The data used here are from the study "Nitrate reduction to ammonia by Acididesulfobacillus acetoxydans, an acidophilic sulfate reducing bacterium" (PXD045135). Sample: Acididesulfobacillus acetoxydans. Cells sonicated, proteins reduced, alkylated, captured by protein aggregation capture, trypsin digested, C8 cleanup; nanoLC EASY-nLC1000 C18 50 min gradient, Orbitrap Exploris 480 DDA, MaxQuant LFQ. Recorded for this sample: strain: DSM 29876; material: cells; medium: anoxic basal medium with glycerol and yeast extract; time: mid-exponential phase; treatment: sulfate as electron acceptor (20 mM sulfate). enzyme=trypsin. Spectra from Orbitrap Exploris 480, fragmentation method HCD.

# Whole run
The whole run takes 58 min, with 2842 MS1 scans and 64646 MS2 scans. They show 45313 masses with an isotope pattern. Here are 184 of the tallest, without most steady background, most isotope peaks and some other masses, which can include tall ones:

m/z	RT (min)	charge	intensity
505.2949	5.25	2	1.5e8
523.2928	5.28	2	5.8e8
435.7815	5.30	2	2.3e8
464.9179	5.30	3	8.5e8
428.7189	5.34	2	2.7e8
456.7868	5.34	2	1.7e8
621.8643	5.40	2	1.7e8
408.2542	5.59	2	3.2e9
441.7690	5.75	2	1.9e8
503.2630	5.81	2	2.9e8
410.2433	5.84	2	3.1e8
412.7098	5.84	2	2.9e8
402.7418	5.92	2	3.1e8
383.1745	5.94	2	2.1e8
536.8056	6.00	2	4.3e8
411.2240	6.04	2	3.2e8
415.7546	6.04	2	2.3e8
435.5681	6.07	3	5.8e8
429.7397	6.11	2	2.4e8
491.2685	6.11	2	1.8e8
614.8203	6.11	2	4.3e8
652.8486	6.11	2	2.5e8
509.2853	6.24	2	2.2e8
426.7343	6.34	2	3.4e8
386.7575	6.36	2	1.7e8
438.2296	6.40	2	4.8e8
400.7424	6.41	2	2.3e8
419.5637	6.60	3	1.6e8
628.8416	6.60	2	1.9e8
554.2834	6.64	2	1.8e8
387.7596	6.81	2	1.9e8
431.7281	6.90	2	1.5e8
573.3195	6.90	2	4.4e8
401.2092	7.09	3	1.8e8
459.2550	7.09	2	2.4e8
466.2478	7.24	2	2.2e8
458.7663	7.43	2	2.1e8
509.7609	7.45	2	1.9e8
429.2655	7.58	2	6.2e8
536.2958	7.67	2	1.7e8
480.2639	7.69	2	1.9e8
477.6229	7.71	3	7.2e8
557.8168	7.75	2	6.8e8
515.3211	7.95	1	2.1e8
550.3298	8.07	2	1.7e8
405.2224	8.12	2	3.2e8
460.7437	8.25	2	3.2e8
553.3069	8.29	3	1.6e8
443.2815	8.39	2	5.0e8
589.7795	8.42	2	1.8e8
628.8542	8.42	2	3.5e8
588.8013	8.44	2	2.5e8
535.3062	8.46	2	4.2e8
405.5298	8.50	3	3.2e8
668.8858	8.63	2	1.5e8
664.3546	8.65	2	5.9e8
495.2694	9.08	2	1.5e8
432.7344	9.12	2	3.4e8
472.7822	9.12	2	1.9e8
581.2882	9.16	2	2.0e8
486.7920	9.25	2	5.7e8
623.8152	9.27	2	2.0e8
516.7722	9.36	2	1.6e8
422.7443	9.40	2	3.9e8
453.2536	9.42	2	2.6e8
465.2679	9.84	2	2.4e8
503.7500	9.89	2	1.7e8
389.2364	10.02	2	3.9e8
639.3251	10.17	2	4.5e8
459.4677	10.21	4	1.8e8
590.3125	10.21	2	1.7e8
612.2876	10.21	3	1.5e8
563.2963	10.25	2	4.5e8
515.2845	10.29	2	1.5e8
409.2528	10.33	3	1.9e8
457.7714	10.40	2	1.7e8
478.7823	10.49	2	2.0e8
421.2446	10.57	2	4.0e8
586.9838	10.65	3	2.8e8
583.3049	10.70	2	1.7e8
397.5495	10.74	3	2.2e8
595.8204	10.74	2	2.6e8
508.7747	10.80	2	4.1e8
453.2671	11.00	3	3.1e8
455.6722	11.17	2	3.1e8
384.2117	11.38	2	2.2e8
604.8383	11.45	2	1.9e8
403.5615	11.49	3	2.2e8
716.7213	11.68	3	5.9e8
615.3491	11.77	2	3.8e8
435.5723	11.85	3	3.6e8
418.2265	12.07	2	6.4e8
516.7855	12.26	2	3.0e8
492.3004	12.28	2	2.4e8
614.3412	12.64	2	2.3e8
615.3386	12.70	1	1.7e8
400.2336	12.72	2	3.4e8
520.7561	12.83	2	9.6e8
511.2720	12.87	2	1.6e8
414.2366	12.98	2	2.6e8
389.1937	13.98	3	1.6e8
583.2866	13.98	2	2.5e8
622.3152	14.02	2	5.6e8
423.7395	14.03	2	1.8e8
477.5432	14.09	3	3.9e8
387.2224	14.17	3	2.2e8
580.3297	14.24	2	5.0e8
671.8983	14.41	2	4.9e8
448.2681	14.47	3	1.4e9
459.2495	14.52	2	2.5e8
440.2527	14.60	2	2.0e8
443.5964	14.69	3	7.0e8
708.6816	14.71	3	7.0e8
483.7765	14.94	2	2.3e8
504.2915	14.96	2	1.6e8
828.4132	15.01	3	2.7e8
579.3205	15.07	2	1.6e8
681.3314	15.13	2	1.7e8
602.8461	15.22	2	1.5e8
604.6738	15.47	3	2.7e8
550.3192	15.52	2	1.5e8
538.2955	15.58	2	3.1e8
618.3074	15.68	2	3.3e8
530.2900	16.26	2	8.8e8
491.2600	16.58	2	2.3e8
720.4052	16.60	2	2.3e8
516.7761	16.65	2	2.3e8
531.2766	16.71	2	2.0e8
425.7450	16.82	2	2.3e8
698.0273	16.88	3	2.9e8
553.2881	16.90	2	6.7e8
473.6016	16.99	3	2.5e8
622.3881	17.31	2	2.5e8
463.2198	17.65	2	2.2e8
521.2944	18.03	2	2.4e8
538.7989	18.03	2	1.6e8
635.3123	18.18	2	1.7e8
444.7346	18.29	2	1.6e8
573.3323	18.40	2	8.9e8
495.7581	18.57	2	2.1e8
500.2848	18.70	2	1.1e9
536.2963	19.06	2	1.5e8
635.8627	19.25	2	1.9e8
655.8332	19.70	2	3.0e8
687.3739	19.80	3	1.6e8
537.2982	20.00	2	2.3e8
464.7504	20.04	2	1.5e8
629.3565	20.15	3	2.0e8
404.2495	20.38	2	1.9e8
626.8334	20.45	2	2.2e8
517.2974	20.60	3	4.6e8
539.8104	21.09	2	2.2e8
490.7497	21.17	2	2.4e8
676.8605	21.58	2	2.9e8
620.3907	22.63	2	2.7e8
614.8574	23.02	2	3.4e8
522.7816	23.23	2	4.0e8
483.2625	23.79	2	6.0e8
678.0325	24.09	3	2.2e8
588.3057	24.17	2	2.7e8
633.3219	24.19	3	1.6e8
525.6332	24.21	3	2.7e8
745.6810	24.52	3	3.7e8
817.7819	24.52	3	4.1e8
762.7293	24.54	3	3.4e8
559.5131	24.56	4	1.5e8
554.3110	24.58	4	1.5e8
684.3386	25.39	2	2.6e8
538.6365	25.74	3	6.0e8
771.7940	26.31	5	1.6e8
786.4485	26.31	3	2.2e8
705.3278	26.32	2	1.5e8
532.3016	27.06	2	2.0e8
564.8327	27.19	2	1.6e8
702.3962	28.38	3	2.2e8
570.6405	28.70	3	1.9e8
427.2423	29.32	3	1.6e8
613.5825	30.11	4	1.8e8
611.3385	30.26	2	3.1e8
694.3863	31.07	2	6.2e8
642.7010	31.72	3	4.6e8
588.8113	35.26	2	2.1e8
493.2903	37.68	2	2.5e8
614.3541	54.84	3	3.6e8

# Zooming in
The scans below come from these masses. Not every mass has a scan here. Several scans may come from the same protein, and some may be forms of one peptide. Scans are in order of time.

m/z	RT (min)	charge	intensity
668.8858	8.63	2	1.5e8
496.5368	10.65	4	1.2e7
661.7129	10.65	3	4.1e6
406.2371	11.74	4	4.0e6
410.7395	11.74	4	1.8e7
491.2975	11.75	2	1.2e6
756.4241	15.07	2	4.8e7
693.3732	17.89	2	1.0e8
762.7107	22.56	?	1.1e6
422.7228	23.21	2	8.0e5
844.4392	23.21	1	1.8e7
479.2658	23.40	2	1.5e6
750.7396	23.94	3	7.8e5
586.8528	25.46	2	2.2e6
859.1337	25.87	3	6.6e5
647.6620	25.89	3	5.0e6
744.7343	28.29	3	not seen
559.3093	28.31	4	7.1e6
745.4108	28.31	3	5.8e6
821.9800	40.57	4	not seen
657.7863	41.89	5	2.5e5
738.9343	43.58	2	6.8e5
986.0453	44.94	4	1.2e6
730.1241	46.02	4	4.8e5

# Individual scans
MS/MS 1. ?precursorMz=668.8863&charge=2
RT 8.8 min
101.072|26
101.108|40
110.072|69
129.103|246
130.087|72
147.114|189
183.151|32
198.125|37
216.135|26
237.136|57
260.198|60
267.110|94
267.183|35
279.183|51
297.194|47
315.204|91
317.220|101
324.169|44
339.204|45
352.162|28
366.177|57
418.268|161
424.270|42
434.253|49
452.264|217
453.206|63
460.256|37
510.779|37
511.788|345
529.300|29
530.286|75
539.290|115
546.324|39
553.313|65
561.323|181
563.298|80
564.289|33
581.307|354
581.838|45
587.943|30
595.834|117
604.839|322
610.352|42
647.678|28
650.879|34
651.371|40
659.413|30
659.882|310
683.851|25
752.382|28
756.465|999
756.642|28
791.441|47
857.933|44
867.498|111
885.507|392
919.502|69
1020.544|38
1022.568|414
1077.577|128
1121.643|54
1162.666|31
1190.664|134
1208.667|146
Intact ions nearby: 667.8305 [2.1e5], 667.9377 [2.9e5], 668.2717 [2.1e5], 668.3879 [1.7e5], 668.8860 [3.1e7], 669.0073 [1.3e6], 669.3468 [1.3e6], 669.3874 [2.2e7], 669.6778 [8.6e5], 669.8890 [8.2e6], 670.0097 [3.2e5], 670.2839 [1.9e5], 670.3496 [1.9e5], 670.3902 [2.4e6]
Fragment matches:
ion	m/z
y1	147.114
y2	260.198
y3	317.220
y4	418.268
y5	546.324
y6	659.413
y7	756.465
y8	885.507
y9	1022.568
y9^2	511.788
y10	1121.643
y10^2	561.323
y11	1208.667
y11^2	604.839
b2	216.135
b3	315.204
b4	452.264
b5	581.307
b7	791.441
b8	919.502
b8^2	460.256
b9	1020.544
b9^2	510.779
b10	1077.577
b10^2	539.290
b11	1190.664
b11^2	595.834
y1-18	129.103
y1-17	130.087
y5-17	529.300
y8-18	867.498
b2-18	198.125
b3-18	297.194
b4-18	434.253
b5-18	563.298
b10-18^2	530.286
a1	101.108
a4	424.270
a5	553.313
a11	1162.666
prec-18^2	659.882
int. VH	237.136
int. HE	267.110
int. SVH	324.169
int. PLQ	339.204
int. VHE	366.177
immonium Q	101.072
immonium H	110.072
Candidate peptides: {"KSVHEPLQTGLK": "99%"}
Source protein: ATP synthase subunit alpha (atpA, A0A8S0W1Q7)

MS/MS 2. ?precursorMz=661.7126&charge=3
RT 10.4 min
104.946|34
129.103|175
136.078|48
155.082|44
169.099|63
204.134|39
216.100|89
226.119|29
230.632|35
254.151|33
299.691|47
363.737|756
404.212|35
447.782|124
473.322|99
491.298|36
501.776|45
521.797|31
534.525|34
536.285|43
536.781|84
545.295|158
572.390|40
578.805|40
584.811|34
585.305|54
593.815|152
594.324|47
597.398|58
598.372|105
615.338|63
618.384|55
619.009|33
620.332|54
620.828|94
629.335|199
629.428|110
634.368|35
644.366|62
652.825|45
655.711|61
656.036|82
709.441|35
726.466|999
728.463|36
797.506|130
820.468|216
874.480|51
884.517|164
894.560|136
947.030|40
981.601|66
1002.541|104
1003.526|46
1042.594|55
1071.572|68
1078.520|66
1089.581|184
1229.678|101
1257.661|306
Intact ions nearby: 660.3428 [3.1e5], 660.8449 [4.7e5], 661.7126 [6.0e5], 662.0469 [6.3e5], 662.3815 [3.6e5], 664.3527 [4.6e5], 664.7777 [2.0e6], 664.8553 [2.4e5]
Fragment matches:
ion	m/z
y4	473.322
y5	572.390
y7	726.466
y7^2	363.737
y8	797.506
y9	894.560
y9^2	447.782
y10	981.601
y10^2	491.298
y15^2	820.468
y16^2	884.517
b2	216.100
b8	1002.541
b8^2	501.776
b9	1089.581
b9^2	545.295
b10^2	593.815
b11	1257.661
b11^2	629.335
y1-18	129.103
y7-17	709.441
b9-18	1071.572
b9-18^2	536.285
b9-17^2	536.781
b10-18^2	584.811
b10-17^2	585.305
b11-18^2	620.332
b11-17^2	620.828
a11	1229.678
prec-18^3	655.711
prec-17^3	656.036
int. PG	155.082
int. PA	169.099
int. APG	226.119
int. PGV	254.151
immonium Y	136.078
Candidate peptides: {"TNKYRPIESPAPGVVARK": "90%"}
Source protein: ATP synthase subunit alpha (atpA, A0A8S0W1Q7)

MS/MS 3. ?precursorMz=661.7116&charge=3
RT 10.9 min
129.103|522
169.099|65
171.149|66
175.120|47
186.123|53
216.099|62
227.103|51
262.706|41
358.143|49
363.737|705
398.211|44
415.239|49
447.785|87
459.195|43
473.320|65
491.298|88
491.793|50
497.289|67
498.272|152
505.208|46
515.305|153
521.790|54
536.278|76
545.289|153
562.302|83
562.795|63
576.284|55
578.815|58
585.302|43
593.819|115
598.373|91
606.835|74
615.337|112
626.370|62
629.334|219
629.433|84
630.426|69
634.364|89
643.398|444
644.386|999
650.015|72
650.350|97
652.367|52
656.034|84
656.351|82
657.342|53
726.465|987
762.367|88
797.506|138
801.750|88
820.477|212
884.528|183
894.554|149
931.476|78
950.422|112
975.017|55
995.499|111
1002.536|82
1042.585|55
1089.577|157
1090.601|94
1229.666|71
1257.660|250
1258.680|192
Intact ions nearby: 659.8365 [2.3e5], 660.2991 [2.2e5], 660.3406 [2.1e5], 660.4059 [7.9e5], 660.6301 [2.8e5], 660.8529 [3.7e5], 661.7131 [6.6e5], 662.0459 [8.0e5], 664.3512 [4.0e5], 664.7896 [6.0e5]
The same precursor as scan 2. Shared peaks include scan 2's y7, y7^2, y8, y9, y9^2, y10^2, y15^2 and y16^2.
Fragment matches:
ion	m/z
y4	473.320
y7	726.465
y7^2	363.737
y8	797.506
y9	894.554
y9^2	447.785
y10^2	491.298
y15^2	820.477
y16^2	884.528
b2	216.099
b8	1002.536
b9	1089.577
b9^2	545.289
b10^2	593.819
b11	1257.660
b11^2	629.334
y1-18	129.103
y13-17^2	652.367
b9-18^2	536.278
b10-17^2	585.302
a11	1229.666
prec-17^3	656.034
int. PA	169.099
Candidate peptides: {"TNKYRPIESPAPGVVARK": "90%"}
Source protein: ATP synthase subunit alpha (atpA, A0A8S0W1Q7)

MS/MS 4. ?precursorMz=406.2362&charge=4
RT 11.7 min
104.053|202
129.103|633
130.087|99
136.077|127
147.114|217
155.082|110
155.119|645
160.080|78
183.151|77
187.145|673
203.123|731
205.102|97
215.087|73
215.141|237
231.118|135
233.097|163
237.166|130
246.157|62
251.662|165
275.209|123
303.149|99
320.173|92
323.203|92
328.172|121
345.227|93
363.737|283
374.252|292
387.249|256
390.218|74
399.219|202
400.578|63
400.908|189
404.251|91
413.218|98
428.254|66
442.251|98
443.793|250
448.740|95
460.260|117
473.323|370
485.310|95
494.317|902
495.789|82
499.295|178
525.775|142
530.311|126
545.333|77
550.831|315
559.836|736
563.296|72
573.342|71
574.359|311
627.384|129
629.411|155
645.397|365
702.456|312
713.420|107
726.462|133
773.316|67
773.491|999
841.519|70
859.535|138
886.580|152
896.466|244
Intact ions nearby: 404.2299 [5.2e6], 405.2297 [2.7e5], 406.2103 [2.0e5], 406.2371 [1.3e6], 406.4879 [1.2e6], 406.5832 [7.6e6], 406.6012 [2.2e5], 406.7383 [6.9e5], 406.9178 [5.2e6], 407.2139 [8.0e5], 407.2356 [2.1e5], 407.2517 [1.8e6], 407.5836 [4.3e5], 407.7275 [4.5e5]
Fragment matches:
ion	m/z
y1	147.114
y3	374.252
y4	473.323
y4^2	237.166
y6	629.411
y7	726.462
y7^2	363.737
b2	320.173
b4	530.311
b7^2	413.218
b8	896.466
b8^2	448.740
b10^2	525.775
y1-18	129.103
y1-17	130.087
b2-17	303.149
b3-18	399.219
immonium Y	136.077
Candidate peptides: {"YRPIES(-h2o)PAPGVVARK": "50%", "YRPIE(-h2o)SPAPGVVARK": "40%"}
The doubt is over which residue is modified.
Source protein: ATP synthase subunit alpha (atpA, A0A8S0W1Q7)

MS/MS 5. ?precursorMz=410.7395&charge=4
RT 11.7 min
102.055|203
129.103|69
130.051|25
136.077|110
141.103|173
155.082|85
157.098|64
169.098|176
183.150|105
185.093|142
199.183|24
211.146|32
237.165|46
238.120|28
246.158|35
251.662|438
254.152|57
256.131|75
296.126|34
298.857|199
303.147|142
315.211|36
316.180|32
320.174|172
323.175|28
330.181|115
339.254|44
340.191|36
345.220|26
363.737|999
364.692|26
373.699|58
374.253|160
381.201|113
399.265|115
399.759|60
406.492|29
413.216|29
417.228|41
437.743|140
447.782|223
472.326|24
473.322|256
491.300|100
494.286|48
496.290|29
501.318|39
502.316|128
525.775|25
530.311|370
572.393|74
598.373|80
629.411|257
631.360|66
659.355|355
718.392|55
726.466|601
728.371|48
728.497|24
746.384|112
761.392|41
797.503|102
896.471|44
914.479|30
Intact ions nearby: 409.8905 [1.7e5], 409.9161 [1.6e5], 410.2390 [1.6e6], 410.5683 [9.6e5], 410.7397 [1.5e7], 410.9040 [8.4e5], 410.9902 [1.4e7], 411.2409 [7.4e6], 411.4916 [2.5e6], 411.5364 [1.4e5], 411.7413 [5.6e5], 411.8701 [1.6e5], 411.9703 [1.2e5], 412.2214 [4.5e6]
Against scan 3, the neutral mass is about 343.18 Da lighter. Recurring here: scan 3's y4, y7, y7^2, y8, y9^2 and y10^2. Shifted by that mass, divided by the ion's charge: scan 3's b8 to 659.355 (b5 here), b9 to 746.384 (b6 here), b9^2 to 373.699 (b6^2 here), b11 to 914.479 (b8 here).
Fragment matches:
ion	m/z
y3	374.253
y4	473.322
y4^2	237.165
y5	572.393
y6	629.411
y6^2	315.211
y7	726.466
y7^2	363.737
y8	797.503
y9^2	447.782
y9^3	298.857
y10^2	491.300
b2	320.174
b3	417.228
b4	530.311
b5	659.355
b5^2	330.181
b6	746.384
b6^2	373.699
b8	914.479
y1-18	129.103
b2-17	303.147
b6-18	728.371
b6-18^2	364.692
b7-18^2	413.216
b8-18	896.471
b10-18^2	525.775
a4	502.316
a5	631.360
a6	718.392
int. PA-28	141.103
int. PG	155.082
int. GV	157.098
int. PA	169.098
int. PI-28	183.150
int. SP	185.093
int. PI	211.146
int. SPA-18	238.120
int. PGV	254.152
int. SPA	256.131
int. PAPG	323.175
int. PIE	340.191
int. RPIE	496.290
immonium E	102.055
immonium Y	136.077
Candidate peptides: {"YRPIESPAPGVVARK": "99%"}
Source protein: ATP synthase subunit alpha (atpA, A0A8S0W1Q7)

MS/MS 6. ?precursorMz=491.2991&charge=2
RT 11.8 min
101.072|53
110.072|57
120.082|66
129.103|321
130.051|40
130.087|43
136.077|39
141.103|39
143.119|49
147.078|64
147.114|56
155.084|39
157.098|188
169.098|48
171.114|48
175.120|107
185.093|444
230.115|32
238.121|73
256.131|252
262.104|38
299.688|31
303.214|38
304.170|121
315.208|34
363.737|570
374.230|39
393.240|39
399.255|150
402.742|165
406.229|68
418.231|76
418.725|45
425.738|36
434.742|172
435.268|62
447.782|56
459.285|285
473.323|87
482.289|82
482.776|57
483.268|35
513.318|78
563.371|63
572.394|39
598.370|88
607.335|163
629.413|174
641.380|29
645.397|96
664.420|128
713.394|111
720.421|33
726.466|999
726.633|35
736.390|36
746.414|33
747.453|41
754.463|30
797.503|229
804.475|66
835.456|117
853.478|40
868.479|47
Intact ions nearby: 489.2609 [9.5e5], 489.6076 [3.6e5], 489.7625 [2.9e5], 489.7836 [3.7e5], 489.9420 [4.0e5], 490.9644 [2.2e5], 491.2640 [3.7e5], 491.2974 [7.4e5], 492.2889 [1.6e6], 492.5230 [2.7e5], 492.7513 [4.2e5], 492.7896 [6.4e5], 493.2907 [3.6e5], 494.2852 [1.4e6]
Relative to scan 5, the neutral mass is about 658.35 Da lighter. Shared peaks include scan 5's y4, y5, y6, y6^2, y7, y7^2, y8 and y9^2. Shifted by that mass: scan 5's b8 to 256.131 (b3 here).
Fragment matches:
ion	m/z
y1	147.114
y2	303.214
y4	473.323
y5	572.394
y6	629.413
y6^2	315.208
y7	726.466
y7^2	363.737
y8	797.503
y8^2	399.255
y9^2	447.782
b2	185.093
b3	256.131
y1-18	129.103
y1-17	130.087
b3-18	238.121
a2	157.098
prec-18^2	482.289
int. PA-28	141.103
int. VA-28	143.119
int. PG	155.084
int. PA	169.098
int. VA	171.114
Candidate peptides: {"SPAPGVVARK": "99%"}
Source protein: ATP synthase subunit alpha (atpA, A0A8S0W1Q7)

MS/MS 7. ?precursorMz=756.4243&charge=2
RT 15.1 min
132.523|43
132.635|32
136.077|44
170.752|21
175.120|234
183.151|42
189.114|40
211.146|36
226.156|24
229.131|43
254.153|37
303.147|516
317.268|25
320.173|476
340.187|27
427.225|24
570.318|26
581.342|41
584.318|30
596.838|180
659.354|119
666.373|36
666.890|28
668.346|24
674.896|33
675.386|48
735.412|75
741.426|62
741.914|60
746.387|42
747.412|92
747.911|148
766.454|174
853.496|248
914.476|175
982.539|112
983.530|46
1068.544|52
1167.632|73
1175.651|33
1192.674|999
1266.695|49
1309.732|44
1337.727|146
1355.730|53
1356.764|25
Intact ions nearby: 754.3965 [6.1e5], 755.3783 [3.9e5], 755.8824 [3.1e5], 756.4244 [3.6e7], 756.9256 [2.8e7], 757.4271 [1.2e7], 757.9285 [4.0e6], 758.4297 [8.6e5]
Compared with scan 5, this peptide measures about 128.09 Da lighter. The peaks in common include scan 5's b2, b5, b6 and b8.
Fragment matches:
ion	m/z
y1	175.120
y8	766.454
y9	853.496
y10	982.539
y12	1192.674
y12^2	596.838
y13^2	674.896
b2	320.173
b5	659.354
b6	746.387
b8	914.476
b10	1068.544
b11	1167.632
b11^2	584.318
b12	1266.695
b13	1337.727
y2-17	229.131
y6-17	581.342
y12-17	1175.651
y13-17^2	666.373
b2-17	303.147
a13	1309.732
prec-18^2	747.412
prec-17^2	747.911
int. PI-28	183.151
int. PI	211.146
int. PGV	254.153
int. PIE	340.187
immonium Y	136.077
Candidate peptides: {"YRPIESPAPGVVAR": "99%"}
Source protein: ATP synthase subunit alpha (atpA, A0A8S0W1Q7)

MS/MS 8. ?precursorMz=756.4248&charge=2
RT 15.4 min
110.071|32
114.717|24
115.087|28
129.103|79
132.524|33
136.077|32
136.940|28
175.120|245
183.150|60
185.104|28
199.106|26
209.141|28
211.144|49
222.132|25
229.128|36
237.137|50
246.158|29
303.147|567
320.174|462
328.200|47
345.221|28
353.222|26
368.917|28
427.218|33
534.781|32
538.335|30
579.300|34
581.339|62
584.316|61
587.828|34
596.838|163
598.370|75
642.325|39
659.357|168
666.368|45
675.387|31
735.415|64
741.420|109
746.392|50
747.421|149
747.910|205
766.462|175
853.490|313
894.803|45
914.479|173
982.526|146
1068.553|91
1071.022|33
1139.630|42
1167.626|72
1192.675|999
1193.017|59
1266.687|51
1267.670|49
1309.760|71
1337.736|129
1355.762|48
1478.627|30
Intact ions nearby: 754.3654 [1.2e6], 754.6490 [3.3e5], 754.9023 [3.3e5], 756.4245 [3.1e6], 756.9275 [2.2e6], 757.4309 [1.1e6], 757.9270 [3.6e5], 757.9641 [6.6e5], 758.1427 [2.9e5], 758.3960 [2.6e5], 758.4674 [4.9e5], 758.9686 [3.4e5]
The same precursor as scan 7 and at about the same time. Shared peaks include that scan's b11^2, b12, b13, y1, y8, y9, y12 and y12^2.
Fragment matches:
ion	m/z
y1	175.120
y2	246.158
y6	598.370
y8	766.462
y9	853.490
y12	1192.675
y12^2	596.838
b2	320.174
b5	659.357
b6	746.392
b8	914.479
b10	1068.553
b10^2	534.781
b11	1167.626
b11^2	584.316
b12	1266.687
b13	1337.736
y2-17	229.128
y3-17	328.200
y6-17	581.339
b2-17	303.147
b5-17	642.325
a11	1139.630
prec-18^2	747.421
prec-17^2	747.910
int. PI-28	183.150
int. PI	211.144
int. PGVV	353.222
int. PIES	427.218
immonium Y	136.077
Candidate peptides: {"YRPIESPAPGVVAR": "99%"}
Source protein: ATP synthase subunit alpha (atpA, A0A8S0W1Q7)

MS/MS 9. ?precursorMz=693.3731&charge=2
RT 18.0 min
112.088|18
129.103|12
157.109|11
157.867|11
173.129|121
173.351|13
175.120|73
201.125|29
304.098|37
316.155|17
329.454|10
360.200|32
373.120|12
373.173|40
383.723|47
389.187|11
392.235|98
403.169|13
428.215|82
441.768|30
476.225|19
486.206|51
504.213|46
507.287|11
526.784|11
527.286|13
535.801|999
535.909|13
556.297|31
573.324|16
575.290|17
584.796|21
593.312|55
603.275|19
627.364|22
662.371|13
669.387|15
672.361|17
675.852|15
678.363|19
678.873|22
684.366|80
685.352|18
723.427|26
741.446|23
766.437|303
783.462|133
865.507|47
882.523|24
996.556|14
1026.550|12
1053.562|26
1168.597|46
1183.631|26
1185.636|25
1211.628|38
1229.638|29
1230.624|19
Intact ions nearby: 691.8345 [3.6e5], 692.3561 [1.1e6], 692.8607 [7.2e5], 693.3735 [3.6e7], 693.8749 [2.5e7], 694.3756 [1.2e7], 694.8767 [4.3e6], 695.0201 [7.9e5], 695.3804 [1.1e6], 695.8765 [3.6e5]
Fragment matches:
ion	m/z
y1	175.120
y3	360.200
y5	573.324
y7	783.462
y7^2	392.235
y8	882.523
y8^2	441.768
y9^2	507.287
y10^2	535.801
y11	1185.636
y11^2	593.312
b2	201.125
b3	316.155
b4	373.173
b5	504.213
b6	603.275
b10	1026.550
b12	1211.628
y1-18	157.109
y5-17	556.297
y6-17	669.387
y7-17	766.437
y7-17^2	383.723
y8-17	865.507
y9-17	996.556
y10-17	1053.562
y10-17^2	527.286
y11-17	1168.597
y11-17^2	584.796
b5-18	486.206
a2	173.129
a6	575.290
a12	1183.631
prec-18^2	684.366
int. DGM	304.098
int. DGMV	403.169
immonium R-17	112.088
Candidate peptides: {"SIDGMVPIGRGQR": "99%"}
Source protein: ATP synthase subunit alpha (atpA, A0A8S0W1Q7)

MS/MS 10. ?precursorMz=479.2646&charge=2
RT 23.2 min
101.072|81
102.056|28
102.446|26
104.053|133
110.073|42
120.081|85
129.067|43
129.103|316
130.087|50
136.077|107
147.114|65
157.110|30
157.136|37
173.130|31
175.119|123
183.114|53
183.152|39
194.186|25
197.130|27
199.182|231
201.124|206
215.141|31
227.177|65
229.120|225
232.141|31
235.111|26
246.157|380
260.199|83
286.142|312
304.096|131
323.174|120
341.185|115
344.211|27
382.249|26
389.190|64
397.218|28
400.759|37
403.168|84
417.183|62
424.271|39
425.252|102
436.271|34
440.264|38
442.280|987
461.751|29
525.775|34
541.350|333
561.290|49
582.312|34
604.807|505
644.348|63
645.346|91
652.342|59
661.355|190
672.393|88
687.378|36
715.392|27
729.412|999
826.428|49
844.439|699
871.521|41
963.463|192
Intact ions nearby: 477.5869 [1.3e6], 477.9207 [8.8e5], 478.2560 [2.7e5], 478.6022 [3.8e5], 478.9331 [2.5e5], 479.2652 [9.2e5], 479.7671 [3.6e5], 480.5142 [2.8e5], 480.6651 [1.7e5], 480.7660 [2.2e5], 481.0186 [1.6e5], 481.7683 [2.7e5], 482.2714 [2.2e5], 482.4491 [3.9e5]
Fragment matches:
ion	m/z
y1	175.119
y2	232.141
y4	442.280
y5	541.350
y6	672.393
y7	729.412
y8	844.439
b2	229.120
b3	286.142
b4	417.183
y1-18	157.110
y4-18	424.271
y4-17	425.252
y8-18	826.428
a2	201.124
a4	389.190
int. VP	197.130
int. DGM	304.096
int. DGMV	403.168
immonium M	104.053
Candidate peptides: {"IDGMVPIGR": "99%"}
Source protein: ATP synthase subunit alpha (atpA, A0A8S0W1Q7)

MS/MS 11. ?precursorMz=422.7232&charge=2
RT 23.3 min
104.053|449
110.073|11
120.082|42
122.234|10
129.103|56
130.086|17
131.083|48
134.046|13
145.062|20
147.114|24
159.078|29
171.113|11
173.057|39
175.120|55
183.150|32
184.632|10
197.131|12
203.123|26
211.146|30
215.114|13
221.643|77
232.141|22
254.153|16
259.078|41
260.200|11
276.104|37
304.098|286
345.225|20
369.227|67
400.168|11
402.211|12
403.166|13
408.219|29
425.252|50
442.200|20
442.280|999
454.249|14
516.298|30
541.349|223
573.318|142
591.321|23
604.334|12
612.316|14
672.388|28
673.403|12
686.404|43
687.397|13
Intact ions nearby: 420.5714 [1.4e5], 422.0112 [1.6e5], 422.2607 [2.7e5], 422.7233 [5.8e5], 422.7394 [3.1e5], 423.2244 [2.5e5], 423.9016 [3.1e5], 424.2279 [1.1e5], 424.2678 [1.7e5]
Relative to scan 10, this peptide measures about 113.08 Da lighter. Recurring here: that scan's y1, y2, y4, y5 and y6. Moved by the same mass: scan 10's b3 to 173.057 (b2 here), b4 to 304.098 (b3 here).
Fragment matches:
ion	m/z
y1	175.120
y2	232.141
y3	345.225
y4	442.280
y4^2	221.643
y5	541.349
y6	672.388
b2	173.057
b3	304.098
b4	403.166
y2-17	215.114
y4-17	425.252
a2	145.062
a3	276.104
int. IG	171.113
int. PI-28	183.150
int. VP	197.131
int. PI	211.146
immonium M	104.053
Candidate peptides: {"DGMVPIGR": "99%"}
Source protein: ATP synthase subunit alpha (atpA, A0A8S0W1Q7)

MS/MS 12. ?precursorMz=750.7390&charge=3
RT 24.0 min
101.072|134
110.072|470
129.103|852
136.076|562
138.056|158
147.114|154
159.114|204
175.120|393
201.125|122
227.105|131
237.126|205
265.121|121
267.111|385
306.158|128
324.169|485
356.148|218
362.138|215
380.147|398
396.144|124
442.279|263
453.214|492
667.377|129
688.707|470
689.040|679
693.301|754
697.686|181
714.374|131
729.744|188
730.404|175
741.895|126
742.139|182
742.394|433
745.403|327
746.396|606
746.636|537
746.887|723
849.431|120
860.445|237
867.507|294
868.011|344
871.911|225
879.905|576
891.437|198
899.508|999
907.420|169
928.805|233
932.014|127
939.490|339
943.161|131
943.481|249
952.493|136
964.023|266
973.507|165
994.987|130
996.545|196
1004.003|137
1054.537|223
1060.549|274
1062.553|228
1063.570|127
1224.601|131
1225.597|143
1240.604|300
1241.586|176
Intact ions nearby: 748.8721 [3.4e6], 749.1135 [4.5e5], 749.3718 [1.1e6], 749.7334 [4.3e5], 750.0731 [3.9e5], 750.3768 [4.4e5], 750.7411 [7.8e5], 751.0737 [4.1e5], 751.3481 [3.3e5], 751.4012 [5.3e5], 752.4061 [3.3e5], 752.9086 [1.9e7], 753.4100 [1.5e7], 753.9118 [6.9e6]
Fragment matches:
ion	m/z
y1	175.120
y4	442.279
y7	745.403
y8	860.445
y9	973.507
y10	1060.549
y14^2	730.404
y17^2	899.508
y18^2	964.023
y19^3	688.707
b3	324.169
b4	453.214
b4^2	227.105
b10	1062.553
y17-64^2	867.507
b3-18	306.158
a2	159.114
immonium Q	101.072
immonium H	110.072
y19^3 M+1	689.040
y17-64^2 M+1	868.011
Candidate peptides: {"SVHEPLQTGLKSIDGM(ox)VPIGR": "99%"}
Source protein: ATP synthase subunit alpha (atpA, A0A8S0W1Q7)

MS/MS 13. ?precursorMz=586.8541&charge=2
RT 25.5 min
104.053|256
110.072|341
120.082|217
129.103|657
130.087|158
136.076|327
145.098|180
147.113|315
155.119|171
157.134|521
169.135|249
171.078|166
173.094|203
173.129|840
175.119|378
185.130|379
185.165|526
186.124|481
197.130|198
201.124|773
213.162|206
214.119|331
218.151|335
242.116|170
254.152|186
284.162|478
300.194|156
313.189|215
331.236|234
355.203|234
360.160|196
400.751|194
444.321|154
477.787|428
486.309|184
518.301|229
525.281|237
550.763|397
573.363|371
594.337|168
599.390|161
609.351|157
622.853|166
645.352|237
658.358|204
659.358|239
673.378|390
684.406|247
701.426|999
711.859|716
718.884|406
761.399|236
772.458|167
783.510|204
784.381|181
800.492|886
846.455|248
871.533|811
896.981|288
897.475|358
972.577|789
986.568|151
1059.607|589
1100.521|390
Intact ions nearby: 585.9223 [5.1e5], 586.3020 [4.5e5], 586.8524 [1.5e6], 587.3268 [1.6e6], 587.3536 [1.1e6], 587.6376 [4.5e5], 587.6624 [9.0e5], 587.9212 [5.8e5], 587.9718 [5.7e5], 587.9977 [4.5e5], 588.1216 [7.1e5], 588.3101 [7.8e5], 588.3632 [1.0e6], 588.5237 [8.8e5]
Fragment matches:
ion	m/z
y1	147.113
y2	218.151
y3	331.236
y4	444.321
y5	573.363
y6	701.426
y7	800.492
y7^2	400.751
y8	871.533
y9	972.577
y10	1059.607
b2	201.124
y1-18	129.103
y1-17	130.087
y9-18^2	477.787
b3-18	284.162
b4-18	355.203
a2	173.129
int. TA-28	145.098
int. IA-28	157.134
int. TA	173.094
int. IA	185.130
Candidate peptides: {"LSTAVQELIAK": "99%"}
Source protein: Pyridoxal 5'-phosphate synthase (DEACI_2119, A0A8S0X1T7)

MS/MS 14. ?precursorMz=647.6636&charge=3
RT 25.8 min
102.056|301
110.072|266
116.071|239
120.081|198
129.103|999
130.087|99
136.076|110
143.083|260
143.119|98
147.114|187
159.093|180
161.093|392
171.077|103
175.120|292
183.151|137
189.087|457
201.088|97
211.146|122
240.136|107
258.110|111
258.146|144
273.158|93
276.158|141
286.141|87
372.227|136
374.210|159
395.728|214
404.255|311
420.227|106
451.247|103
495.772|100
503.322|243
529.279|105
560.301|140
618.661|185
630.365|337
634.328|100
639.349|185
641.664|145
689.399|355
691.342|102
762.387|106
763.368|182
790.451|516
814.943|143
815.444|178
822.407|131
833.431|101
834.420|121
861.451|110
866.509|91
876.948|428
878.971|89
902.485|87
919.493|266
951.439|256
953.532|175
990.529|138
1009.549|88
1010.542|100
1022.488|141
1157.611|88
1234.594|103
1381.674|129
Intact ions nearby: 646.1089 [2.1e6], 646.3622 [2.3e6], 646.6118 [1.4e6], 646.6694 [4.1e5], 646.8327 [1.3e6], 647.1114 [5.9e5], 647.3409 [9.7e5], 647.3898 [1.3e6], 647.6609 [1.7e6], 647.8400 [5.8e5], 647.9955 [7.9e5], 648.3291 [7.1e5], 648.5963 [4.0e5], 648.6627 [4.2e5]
Fragment matches:
ion	m/z
y1	147.114
y2	276.158
y3	404.255
y4	503.322
y5	689.399
y6	790.451
y6^2	395.728
y7	919.493
y8	990.529
y8^2	495.772
y10	1234.594
y11	1381.674
y11^2	691.342
y14^2	833.431
y15^2	876.948
b2	189.087
b6	560.301
b8	822.407
b9	951.439
b10	1022.488
y1-18	129.103
y1-17	130.087
y2-18	258.146
y7-18^2	451.247
b2-18	171.077
b3-18	258.110
a2	161.093
prec-18^3	641.664
int. EA	201.088
int. SGK	273.158
int. SGKV	372.227
immonium E	102.056
immonium F	120.081
immonium W	159.093
Candidate peptides: {"STSGKVFDEAETWVKEK": "99%"}
Source protein: Pyridoxal 5'-phosphate synthase (DEACI_2119, A0A8S0X1T7)

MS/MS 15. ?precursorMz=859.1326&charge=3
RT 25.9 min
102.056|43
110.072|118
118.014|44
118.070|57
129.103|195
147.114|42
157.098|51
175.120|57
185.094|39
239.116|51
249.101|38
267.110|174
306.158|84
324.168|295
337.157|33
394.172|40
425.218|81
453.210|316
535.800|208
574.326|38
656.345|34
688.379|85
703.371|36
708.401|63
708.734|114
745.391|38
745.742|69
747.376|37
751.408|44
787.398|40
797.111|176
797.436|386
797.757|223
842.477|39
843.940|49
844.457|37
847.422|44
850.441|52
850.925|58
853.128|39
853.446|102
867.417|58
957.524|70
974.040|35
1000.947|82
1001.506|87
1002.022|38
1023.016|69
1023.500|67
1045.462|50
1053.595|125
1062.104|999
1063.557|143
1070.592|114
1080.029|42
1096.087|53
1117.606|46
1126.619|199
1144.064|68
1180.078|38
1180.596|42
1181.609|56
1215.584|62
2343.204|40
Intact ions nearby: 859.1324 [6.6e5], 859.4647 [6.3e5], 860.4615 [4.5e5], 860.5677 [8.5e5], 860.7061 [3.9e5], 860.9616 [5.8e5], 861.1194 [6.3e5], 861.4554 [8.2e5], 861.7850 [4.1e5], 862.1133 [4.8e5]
Against scan 12, this peptide measures about 325.18 Da heavier. Shared peaks include scan 12's b3, b4 and y1. Moved by the same mass, divided by the ion's charge: that scan's y7 to 1070.592 (y10 here), y17^2 to 1062.104 (y20^2 here), y18^2 to 1126.619 (y21^2 here).
Fragment matches:
ion	m/z
y1	175.120
y10	1070.592
y10^2	535.800
y16^2	842.477
y20^2	1062.104
y21^2	1126.619
y21^3	751.408
b3	324.168
b4	453.210
y21-18^2	1117.606
b3-18	306.158
a4	425.218
prec-18^3	853.128
int. HE-28	239.116
int. HE-18	249.101
int. HE	267.110
immonium E	102.056
immonium H	110.072
Candidate peptides: {"SVHEPLQTGLKSIDGMVPIGRGQR": "90%"}
Source protein: ATP synthase subunit alpha (atpA, A0A8S0W1Q7)

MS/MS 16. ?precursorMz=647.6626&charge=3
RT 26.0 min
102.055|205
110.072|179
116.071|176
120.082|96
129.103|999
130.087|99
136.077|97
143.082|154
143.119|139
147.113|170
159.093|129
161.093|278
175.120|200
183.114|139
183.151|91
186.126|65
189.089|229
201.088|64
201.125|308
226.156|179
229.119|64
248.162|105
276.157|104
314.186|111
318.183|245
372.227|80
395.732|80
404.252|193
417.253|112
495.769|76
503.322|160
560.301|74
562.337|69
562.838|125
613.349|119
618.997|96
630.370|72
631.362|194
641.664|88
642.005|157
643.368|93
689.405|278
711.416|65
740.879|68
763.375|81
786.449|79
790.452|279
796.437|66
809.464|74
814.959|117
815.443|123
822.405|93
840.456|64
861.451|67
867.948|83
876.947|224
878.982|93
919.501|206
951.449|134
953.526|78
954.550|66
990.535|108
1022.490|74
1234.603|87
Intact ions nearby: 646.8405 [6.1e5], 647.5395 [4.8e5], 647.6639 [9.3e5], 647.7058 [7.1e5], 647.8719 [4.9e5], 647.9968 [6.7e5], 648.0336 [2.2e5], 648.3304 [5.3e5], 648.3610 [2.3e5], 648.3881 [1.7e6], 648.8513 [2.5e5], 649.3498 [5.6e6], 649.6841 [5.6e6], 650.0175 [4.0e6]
Same precursor as scan 14 and at about the same time. The peaks in common include scan 14's y5, y6, y6^2, y7, y8, y8^2, y10 and y15^2.
Fragment matches:
ion	m/z
y1	147.113
y2	276.157
y3	404.252
y4	503.322
y5	689.405
y6	790.452
y6^2	395.732
y7	919.501
y8	990.535
y8^2	495.769
y10	1234.603
y12^2	740.879
y15^2	876.947
b2	189.089
b6	560.301
b8	822.405
b9	951.449
b10	1022.490
y1-18	129.103
y1-17	130.087
y15-18^2	867.948
a2	161.093
prec-18^3	641.664
int. SGKV	372.227
immonium E	102.055
immonium F	120.082
immonium W	159.093
Candidate peptides: {"STSGKVFDEAETWVKEK": "99%"}
Source protein: Pyridoxal 5'-phosphate synthase (DEACI_2119, A0A8S0X1T7)

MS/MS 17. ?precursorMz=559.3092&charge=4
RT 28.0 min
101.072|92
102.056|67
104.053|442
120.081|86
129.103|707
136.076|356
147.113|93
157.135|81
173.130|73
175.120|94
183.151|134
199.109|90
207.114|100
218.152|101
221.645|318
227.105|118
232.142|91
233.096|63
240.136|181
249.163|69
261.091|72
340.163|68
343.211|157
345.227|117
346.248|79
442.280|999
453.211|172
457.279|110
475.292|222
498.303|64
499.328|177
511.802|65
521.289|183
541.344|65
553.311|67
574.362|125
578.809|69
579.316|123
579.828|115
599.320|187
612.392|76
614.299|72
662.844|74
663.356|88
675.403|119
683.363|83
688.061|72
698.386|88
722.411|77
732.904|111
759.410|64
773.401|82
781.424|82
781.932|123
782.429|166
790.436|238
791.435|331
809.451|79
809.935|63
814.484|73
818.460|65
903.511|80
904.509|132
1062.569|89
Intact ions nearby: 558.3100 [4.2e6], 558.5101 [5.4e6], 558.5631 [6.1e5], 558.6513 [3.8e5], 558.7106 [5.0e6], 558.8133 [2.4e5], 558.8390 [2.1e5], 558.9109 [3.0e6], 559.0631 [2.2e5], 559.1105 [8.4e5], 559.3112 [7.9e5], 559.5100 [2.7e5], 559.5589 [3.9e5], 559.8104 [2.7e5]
Against scan 12, this peptide measures about 15.99 Da lighter. The peaks in common include that scan's b4, b4^2, b10, y1 and y4. Moved by the same mass, divided by the ion's charge: scan 12's y14^2 to 722.411, y19^3 to 683.363.
Fragment matches:
ion	m/z
y1	175.120
y2	232.142
y3	345.227
y4	442.280
y4^2	221.645
y5	541.344
y14^2	722.411
y19^3	683.363
b4	453.211
b4^2	227.105
b6	663.356
b10	1062.569
b15^2	781.932
b7-18	773.401
immonium Q	101.072
immonium E	102.056
immonium M	104.053
b15^2 M+1	782.429
Candidate peptides: {"SVHEPLQTGLKSIDGMVPIGR": "99%"}
Source protein: ATP synthase subunit alpha (atpA, A0A8S0W1Q7)

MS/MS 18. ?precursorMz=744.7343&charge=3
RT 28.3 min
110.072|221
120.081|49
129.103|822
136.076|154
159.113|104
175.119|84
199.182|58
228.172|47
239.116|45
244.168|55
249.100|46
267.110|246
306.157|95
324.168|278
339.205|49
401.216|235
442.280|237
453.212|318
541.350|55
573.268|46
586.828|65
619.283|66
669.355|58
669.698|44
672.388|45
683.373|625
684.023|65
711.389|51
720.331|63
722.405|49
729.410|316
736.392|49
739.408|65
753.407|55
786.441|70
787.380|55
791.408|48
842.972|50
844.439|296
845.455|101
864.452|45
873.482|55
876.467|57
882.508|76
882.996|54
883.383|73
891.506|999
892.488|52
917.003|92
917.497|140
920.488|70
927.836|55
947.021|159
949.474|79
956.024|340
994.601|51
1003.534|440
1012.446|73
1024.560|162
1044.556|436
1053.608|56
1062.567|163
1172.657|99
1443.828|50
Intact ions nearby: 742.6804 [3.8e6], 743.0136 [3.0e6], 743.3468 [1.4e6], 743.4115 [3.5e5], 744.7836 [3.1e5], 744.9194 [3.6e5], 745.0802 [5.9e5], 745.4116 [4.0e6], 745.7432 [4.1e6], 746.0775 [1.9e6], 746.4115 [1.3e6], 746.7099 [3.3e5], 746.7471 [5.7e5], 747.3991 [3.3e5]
Fragment matches: no assignments
Candidate peptides: unknown

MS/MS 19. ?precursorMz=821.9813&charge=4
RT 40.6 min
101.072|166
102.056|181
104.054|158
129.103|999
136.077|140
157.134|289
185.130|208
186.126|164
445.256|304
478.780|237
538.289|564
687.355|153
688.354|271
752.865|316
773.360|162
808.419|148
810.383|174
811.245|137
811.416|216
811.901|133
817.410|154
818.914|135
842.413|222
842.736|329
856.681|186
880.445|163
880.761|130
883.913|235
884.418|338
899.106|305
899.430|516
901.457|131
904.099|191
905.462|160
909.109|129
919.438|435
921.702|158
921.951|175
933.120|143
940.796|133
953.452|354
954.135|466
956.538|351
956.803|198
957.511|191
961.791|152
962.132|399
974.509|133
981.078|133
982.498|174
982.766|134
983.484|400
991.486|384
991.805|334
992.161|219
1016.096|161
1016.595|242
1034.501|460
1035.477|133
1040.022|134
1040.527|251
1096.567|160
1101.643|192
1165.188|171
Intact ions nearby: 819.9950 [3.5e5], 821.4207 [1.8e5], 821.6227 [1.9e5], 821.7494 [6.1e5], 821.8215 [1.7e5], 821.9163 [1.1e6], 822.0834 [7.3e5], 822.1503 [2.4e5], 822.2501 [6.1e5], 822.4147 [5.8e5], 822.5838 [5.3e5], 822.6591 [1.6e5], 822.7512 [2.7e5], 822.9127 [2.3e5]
Fragment matches:
ion	m/z
y9	956.538
y9^2	478.780
b20^2	1016.096
b23^2	1165.188
y1-18	129.103
immonium Q	101.072
immonium E	102.056
b20^2 M+1	1016.595
Candidate peptides: {"TGRIVEVPVGEALIGRVVNALGQPIDGKGEIK": "60%"}
Source protein: ATP synthase subunit alpha (atpA, A0A8S0W1Q7), if the peptide is right

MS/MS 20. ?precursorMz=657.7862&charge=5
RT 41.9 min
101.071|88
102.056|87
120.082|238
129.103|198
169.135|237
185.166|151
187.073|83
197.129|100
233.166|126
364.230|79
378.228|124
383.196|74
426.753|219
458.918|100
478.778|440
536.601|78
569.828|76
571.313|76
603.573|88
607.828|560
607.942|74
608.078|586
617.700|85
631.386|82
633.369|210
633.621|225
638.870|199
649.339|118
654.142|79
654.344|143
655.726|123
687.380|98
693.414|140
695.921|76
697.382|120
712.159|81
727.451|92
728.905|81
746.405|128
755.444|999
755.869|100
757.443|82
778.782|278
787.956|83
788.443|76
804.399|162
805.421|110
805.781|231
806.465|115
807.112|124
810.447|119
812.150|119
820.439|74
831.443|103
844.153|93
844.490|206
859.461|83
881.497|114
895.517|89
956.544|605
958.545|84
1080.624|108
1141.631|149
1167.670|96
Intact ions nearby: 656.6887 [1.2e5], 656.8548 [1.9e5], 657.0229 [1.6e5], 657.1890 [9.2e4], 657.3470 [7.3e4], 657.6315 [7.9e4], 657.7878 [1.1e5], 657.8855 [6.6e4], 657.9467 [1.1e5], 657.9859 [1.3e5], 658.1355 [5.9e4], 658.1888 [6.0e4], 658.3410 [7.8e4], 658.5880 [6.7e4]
Fragment matches:
ion	m/z
y6	631.386
y7	746.405
y9	956.544
y9^2	478.778
y11	1141.631
y11^2	571.313
y18^3	617.700
y23^2	1167.670
y23^3	778.782
y25^3	844.153
b7	755.444
b7^2	378.228
b8^2	426.753
y1-18	129.103
a7	727.451
int. PVGE	383.196
immonium Q	101.071
immonium E	102.056
y25^3 M+1	844.490
Candidate peptides: {"TGRIVEVPVGEALIGRVVNALGQPIDGKGEIK": "60%"}
Source protein: ATP synthase subunit alpha (atpA, A0A8S0W1Q7), if the peptide is right

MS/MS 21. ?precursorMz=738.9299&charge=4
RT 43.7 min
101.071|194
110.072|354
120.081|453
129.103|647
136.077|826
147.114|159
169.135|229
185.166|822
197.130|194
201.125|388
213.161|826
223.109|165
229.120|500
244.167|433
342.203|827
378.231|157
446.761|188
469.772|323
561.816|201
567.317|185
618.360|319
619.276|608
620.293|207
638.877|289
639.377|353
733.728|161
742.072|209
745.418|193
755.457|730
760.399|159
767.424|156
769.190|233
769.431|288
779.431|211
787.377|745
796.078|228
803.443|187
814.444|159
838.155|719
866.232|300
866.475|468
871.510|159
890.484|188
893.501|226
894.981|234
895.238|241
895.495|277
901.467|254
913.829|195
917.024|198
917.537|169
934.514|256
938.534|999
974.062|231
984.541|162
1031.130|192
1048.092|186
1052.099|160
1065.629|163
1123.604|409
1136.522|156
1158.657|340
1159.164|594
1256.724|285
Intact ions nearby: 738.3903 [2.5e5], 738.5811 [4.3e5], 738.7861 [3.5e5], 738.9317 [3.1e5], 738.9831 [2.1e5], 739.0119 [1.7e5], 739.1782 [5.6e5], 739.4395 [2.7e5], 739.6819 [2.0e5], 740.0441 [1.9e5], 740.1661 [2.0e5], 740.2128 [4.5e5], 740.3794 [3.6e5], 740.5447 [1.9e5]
Fragment matches:
ion	m/z
y1	147.114
y9	938.534
y9^2	469.772
y11	1123.604
y18^2	917.024
y21^2	1065.629
y23^2	1158.657
y25^2	1256.724
y25^3	838.155
b2	213.161
b3	342.203
y1-18	129.103
b21-17^2	1048.092
a2	185.166
int. PVGEAL	567.317
immonium Q	101.071
y23^2 M+1	1159.164
Candidate peptides: {"IVEVPVGEALIGRVVNALGQPID(-h2o)GKGEIK": "20%", "IVEVPVGEALIGRVVNALGQPIDGKGE(-h2o)IK": "15%"}
The doubt is over which residue is modified.
Source protein: ATP synthase subunit alpha (atpA, A0A8S0W1Q7), if the peptide is right

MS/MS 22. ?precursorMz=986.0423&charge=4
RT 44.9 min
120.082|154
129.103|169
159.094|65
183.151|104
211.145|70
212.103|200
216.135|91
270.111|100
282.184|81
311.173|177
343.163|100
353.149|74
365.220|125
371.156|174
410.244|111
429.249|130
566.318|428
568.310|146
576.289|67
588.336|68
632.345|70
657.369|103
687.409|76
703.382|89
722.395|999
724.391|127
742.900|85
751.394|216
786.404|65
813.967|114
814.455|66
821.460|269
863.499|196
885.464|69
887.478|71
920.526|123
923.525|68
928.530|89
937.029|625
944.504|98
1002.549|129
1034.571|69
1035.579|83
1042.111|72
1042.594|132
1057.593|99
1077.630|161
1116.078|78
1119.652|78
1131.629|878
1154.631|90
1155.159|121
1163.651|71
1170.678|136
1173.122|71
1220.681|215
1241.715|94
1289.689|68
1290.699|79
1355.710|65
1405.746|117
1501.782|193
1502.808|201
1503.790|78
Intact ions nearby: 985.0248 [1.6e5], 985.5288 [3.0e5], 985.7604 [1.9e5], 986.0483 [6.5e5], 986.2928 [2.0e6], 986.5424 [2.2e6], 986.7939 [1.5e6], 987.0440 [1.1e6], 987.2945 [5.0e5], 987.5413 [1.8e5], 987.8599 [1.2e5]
Fragment matches:
ion	m/z
y6	722.395
y7	821.460
y8	920.526
y9	1034.571
y10	1131.629
y10^2	566.318
y12	1289.689
y14	1501.782
y14^2	751.394
b2	216.135
b6	588.336
b7	687.409
b9	944.504
b10	1057.593
b11	1170.678
b12	1241.715
b15^2	813.967
b16^2	863.499
b17^2	937.029
b18^3	657.369
b19^2	1042.111
b20^2	1077.630
b22^2	1163.651
b23^2	1220.681
b27^2	1405.746
y1-18	129.103
y17-18^2	885.464
b17-17^2	928.530
b22-18^2	1154.631
b22-17^2	1155.159
b29-17^2	1502.808
int. PI-28	183.151
int. PI	211.145
int. NP	212.103
int. PDG	270.111
int. PIA	282.184
int. PNV	311.173
int. PDGT	371.156
int. PNVV	410.244
int. FPIA	429.249
int. PIATAN	568.310
int. PMTFV	576.289
immonium F	120.082
y9 M+1	1035.579
y12 M+1	1290.699
Candidate peptides: {"SKLSTAVQELIAKQEVFPIATANPDGTPNVVPMTFVK": "99%"}
Source protein: Pyridoxal 5'-phosphate synthase (DEACI_2119, A0A8S0X1T7)

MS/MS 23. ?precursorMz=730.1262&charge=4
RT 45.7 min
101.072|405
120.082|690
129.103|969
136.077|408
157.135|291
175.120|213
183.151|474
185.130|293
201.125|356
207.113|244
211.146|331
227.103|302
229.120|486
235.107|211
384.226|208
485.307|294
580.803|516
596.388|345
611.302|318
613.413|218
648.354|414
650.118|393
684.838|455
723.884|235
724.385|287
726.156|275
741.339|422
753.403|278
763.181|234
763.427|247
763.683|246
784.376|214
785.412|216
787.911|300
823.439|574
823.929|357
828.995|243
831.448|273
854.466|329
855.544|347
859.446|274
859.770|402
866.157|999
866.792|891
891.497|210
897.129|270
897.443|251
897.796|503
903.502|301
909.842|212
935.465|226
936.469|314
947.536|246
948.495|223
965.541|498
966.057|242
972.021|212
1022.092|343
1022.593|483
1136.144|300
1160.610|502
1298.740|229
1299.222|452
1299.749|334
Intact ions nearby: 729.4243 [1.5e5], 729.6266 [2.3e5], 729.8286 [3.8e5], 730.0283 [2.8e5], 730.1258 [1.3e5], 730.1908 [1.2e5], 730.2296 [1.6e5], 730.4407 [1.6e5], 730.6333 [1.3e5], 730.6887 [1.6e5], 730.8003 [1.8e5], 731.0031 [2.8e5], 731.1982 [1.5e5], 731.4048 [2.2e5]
Fragment matches:
ion	m/z
y1	175.120
y11^2	611.302
y12^2	684.838
y14^2	784.376
y24^3	897.129
y25^3	935.465
b2	229.120
b8	948.495
a2	201.125
immonium Q	101.072
immonium F	120.082
immonium Y	136.077
Candidate peptides: {"LDLASYRELAAFAQFGSDLDKMTQAR": "90%"}
Source protein: ATP synthase subunit alpha (atpA, A0A8S0W1Q7)

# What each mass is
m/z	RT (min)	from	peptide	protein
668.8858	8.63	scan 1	KSVHEPLQTGLK	atpA
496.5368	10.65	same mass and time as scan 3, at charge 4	TNKYRPIESPAPGVVARK	atpA
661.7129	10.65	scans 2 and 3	TNKYRPIESPAPGVVARK	atpA
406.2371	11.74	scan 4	YRPIES(-h2o)PAPGVVARK (site uncertain)	atpA
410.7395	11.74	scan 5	YRPIESPAPGVVARK	atpA
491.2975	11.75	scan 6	SPAPGVVARK	atpA
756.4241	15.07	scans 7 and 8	YRPIESPAPGVVAR	atpA
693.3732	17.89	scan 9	SIDGMVPIGRGQR	atpA
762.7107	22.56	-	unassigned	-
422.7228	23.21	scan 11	DGMVPIGR	atpA
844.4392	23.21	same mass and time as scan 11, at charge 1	DGMVPIGR	atpA
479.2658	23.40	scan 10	IDGMVPIGR	atpA
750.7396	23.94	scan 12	SVHEPLQTGLKSIDGM(ox)VPIGR	atpA
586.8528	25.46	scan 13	LSTAVQELIAK	Pyridoxal 5'-phosphate synthase (A0A8S0X1T7)
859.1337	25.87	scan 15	SVHEPLQTGLKSIDGMVPIGRGQR	atpA
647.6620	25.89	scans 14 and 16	STSGKVFDEAETWVKEK	Pyridoxal 5'-phosphate synthase (A0A8S0X1T7)
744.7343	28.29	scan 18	unassigned	-
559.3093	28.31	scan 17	SVHEPLQTGLKSIDGMVPIGR	atpA
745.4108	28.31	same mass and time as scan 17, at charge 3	SVHEPLQTGLKSIDGMVPIGR	atpA
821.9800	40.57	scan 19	TGRIVEVPVGEALIGRVVNALGQPIDGKGEIK (uncertain)	atpA, if the peptide is right
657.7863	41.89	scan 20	TGRIVEVPVGEALIGRVVNALGQPIDGKGEIK (uncertain)	atpA, if the peptide is right
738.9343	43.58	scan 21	IVEVPVGEALIGRVVNALGQPID(-h2o)GKGEIK (only a guess)	atpA, if the peptide is right
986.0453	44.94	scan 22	SKLSTAVQELIAKQEVFPIATANPDGTPNVVPMTFVK	Pyridoxal 5'-phosphate synthase (A0A8S0X1T7)
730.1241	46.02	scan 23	LDLASYRELAAFAQFGSDLDKMTQAR	atpA

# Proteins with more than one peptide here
- Scans 1, 2, 3, 4, 5, 6, 7, 8, 9, 10, 11, 12, 15, 17 and 23: 11 peptides of ATP synthase subunit alpha (atpA, A0A8S0W1Q7). These scans cover residues 128-169 and 389-414 of its 507 residues. Scans 19, 20 and 21 may belong here too.
- Scans 13, 14, 16 and 22: 3 peptides of Pyridoxal 5'-phosphate synthase (DEACI_2119, A0A8S0X1T7). These scans cover residues 2-38 and 87-103 of its 133 residues.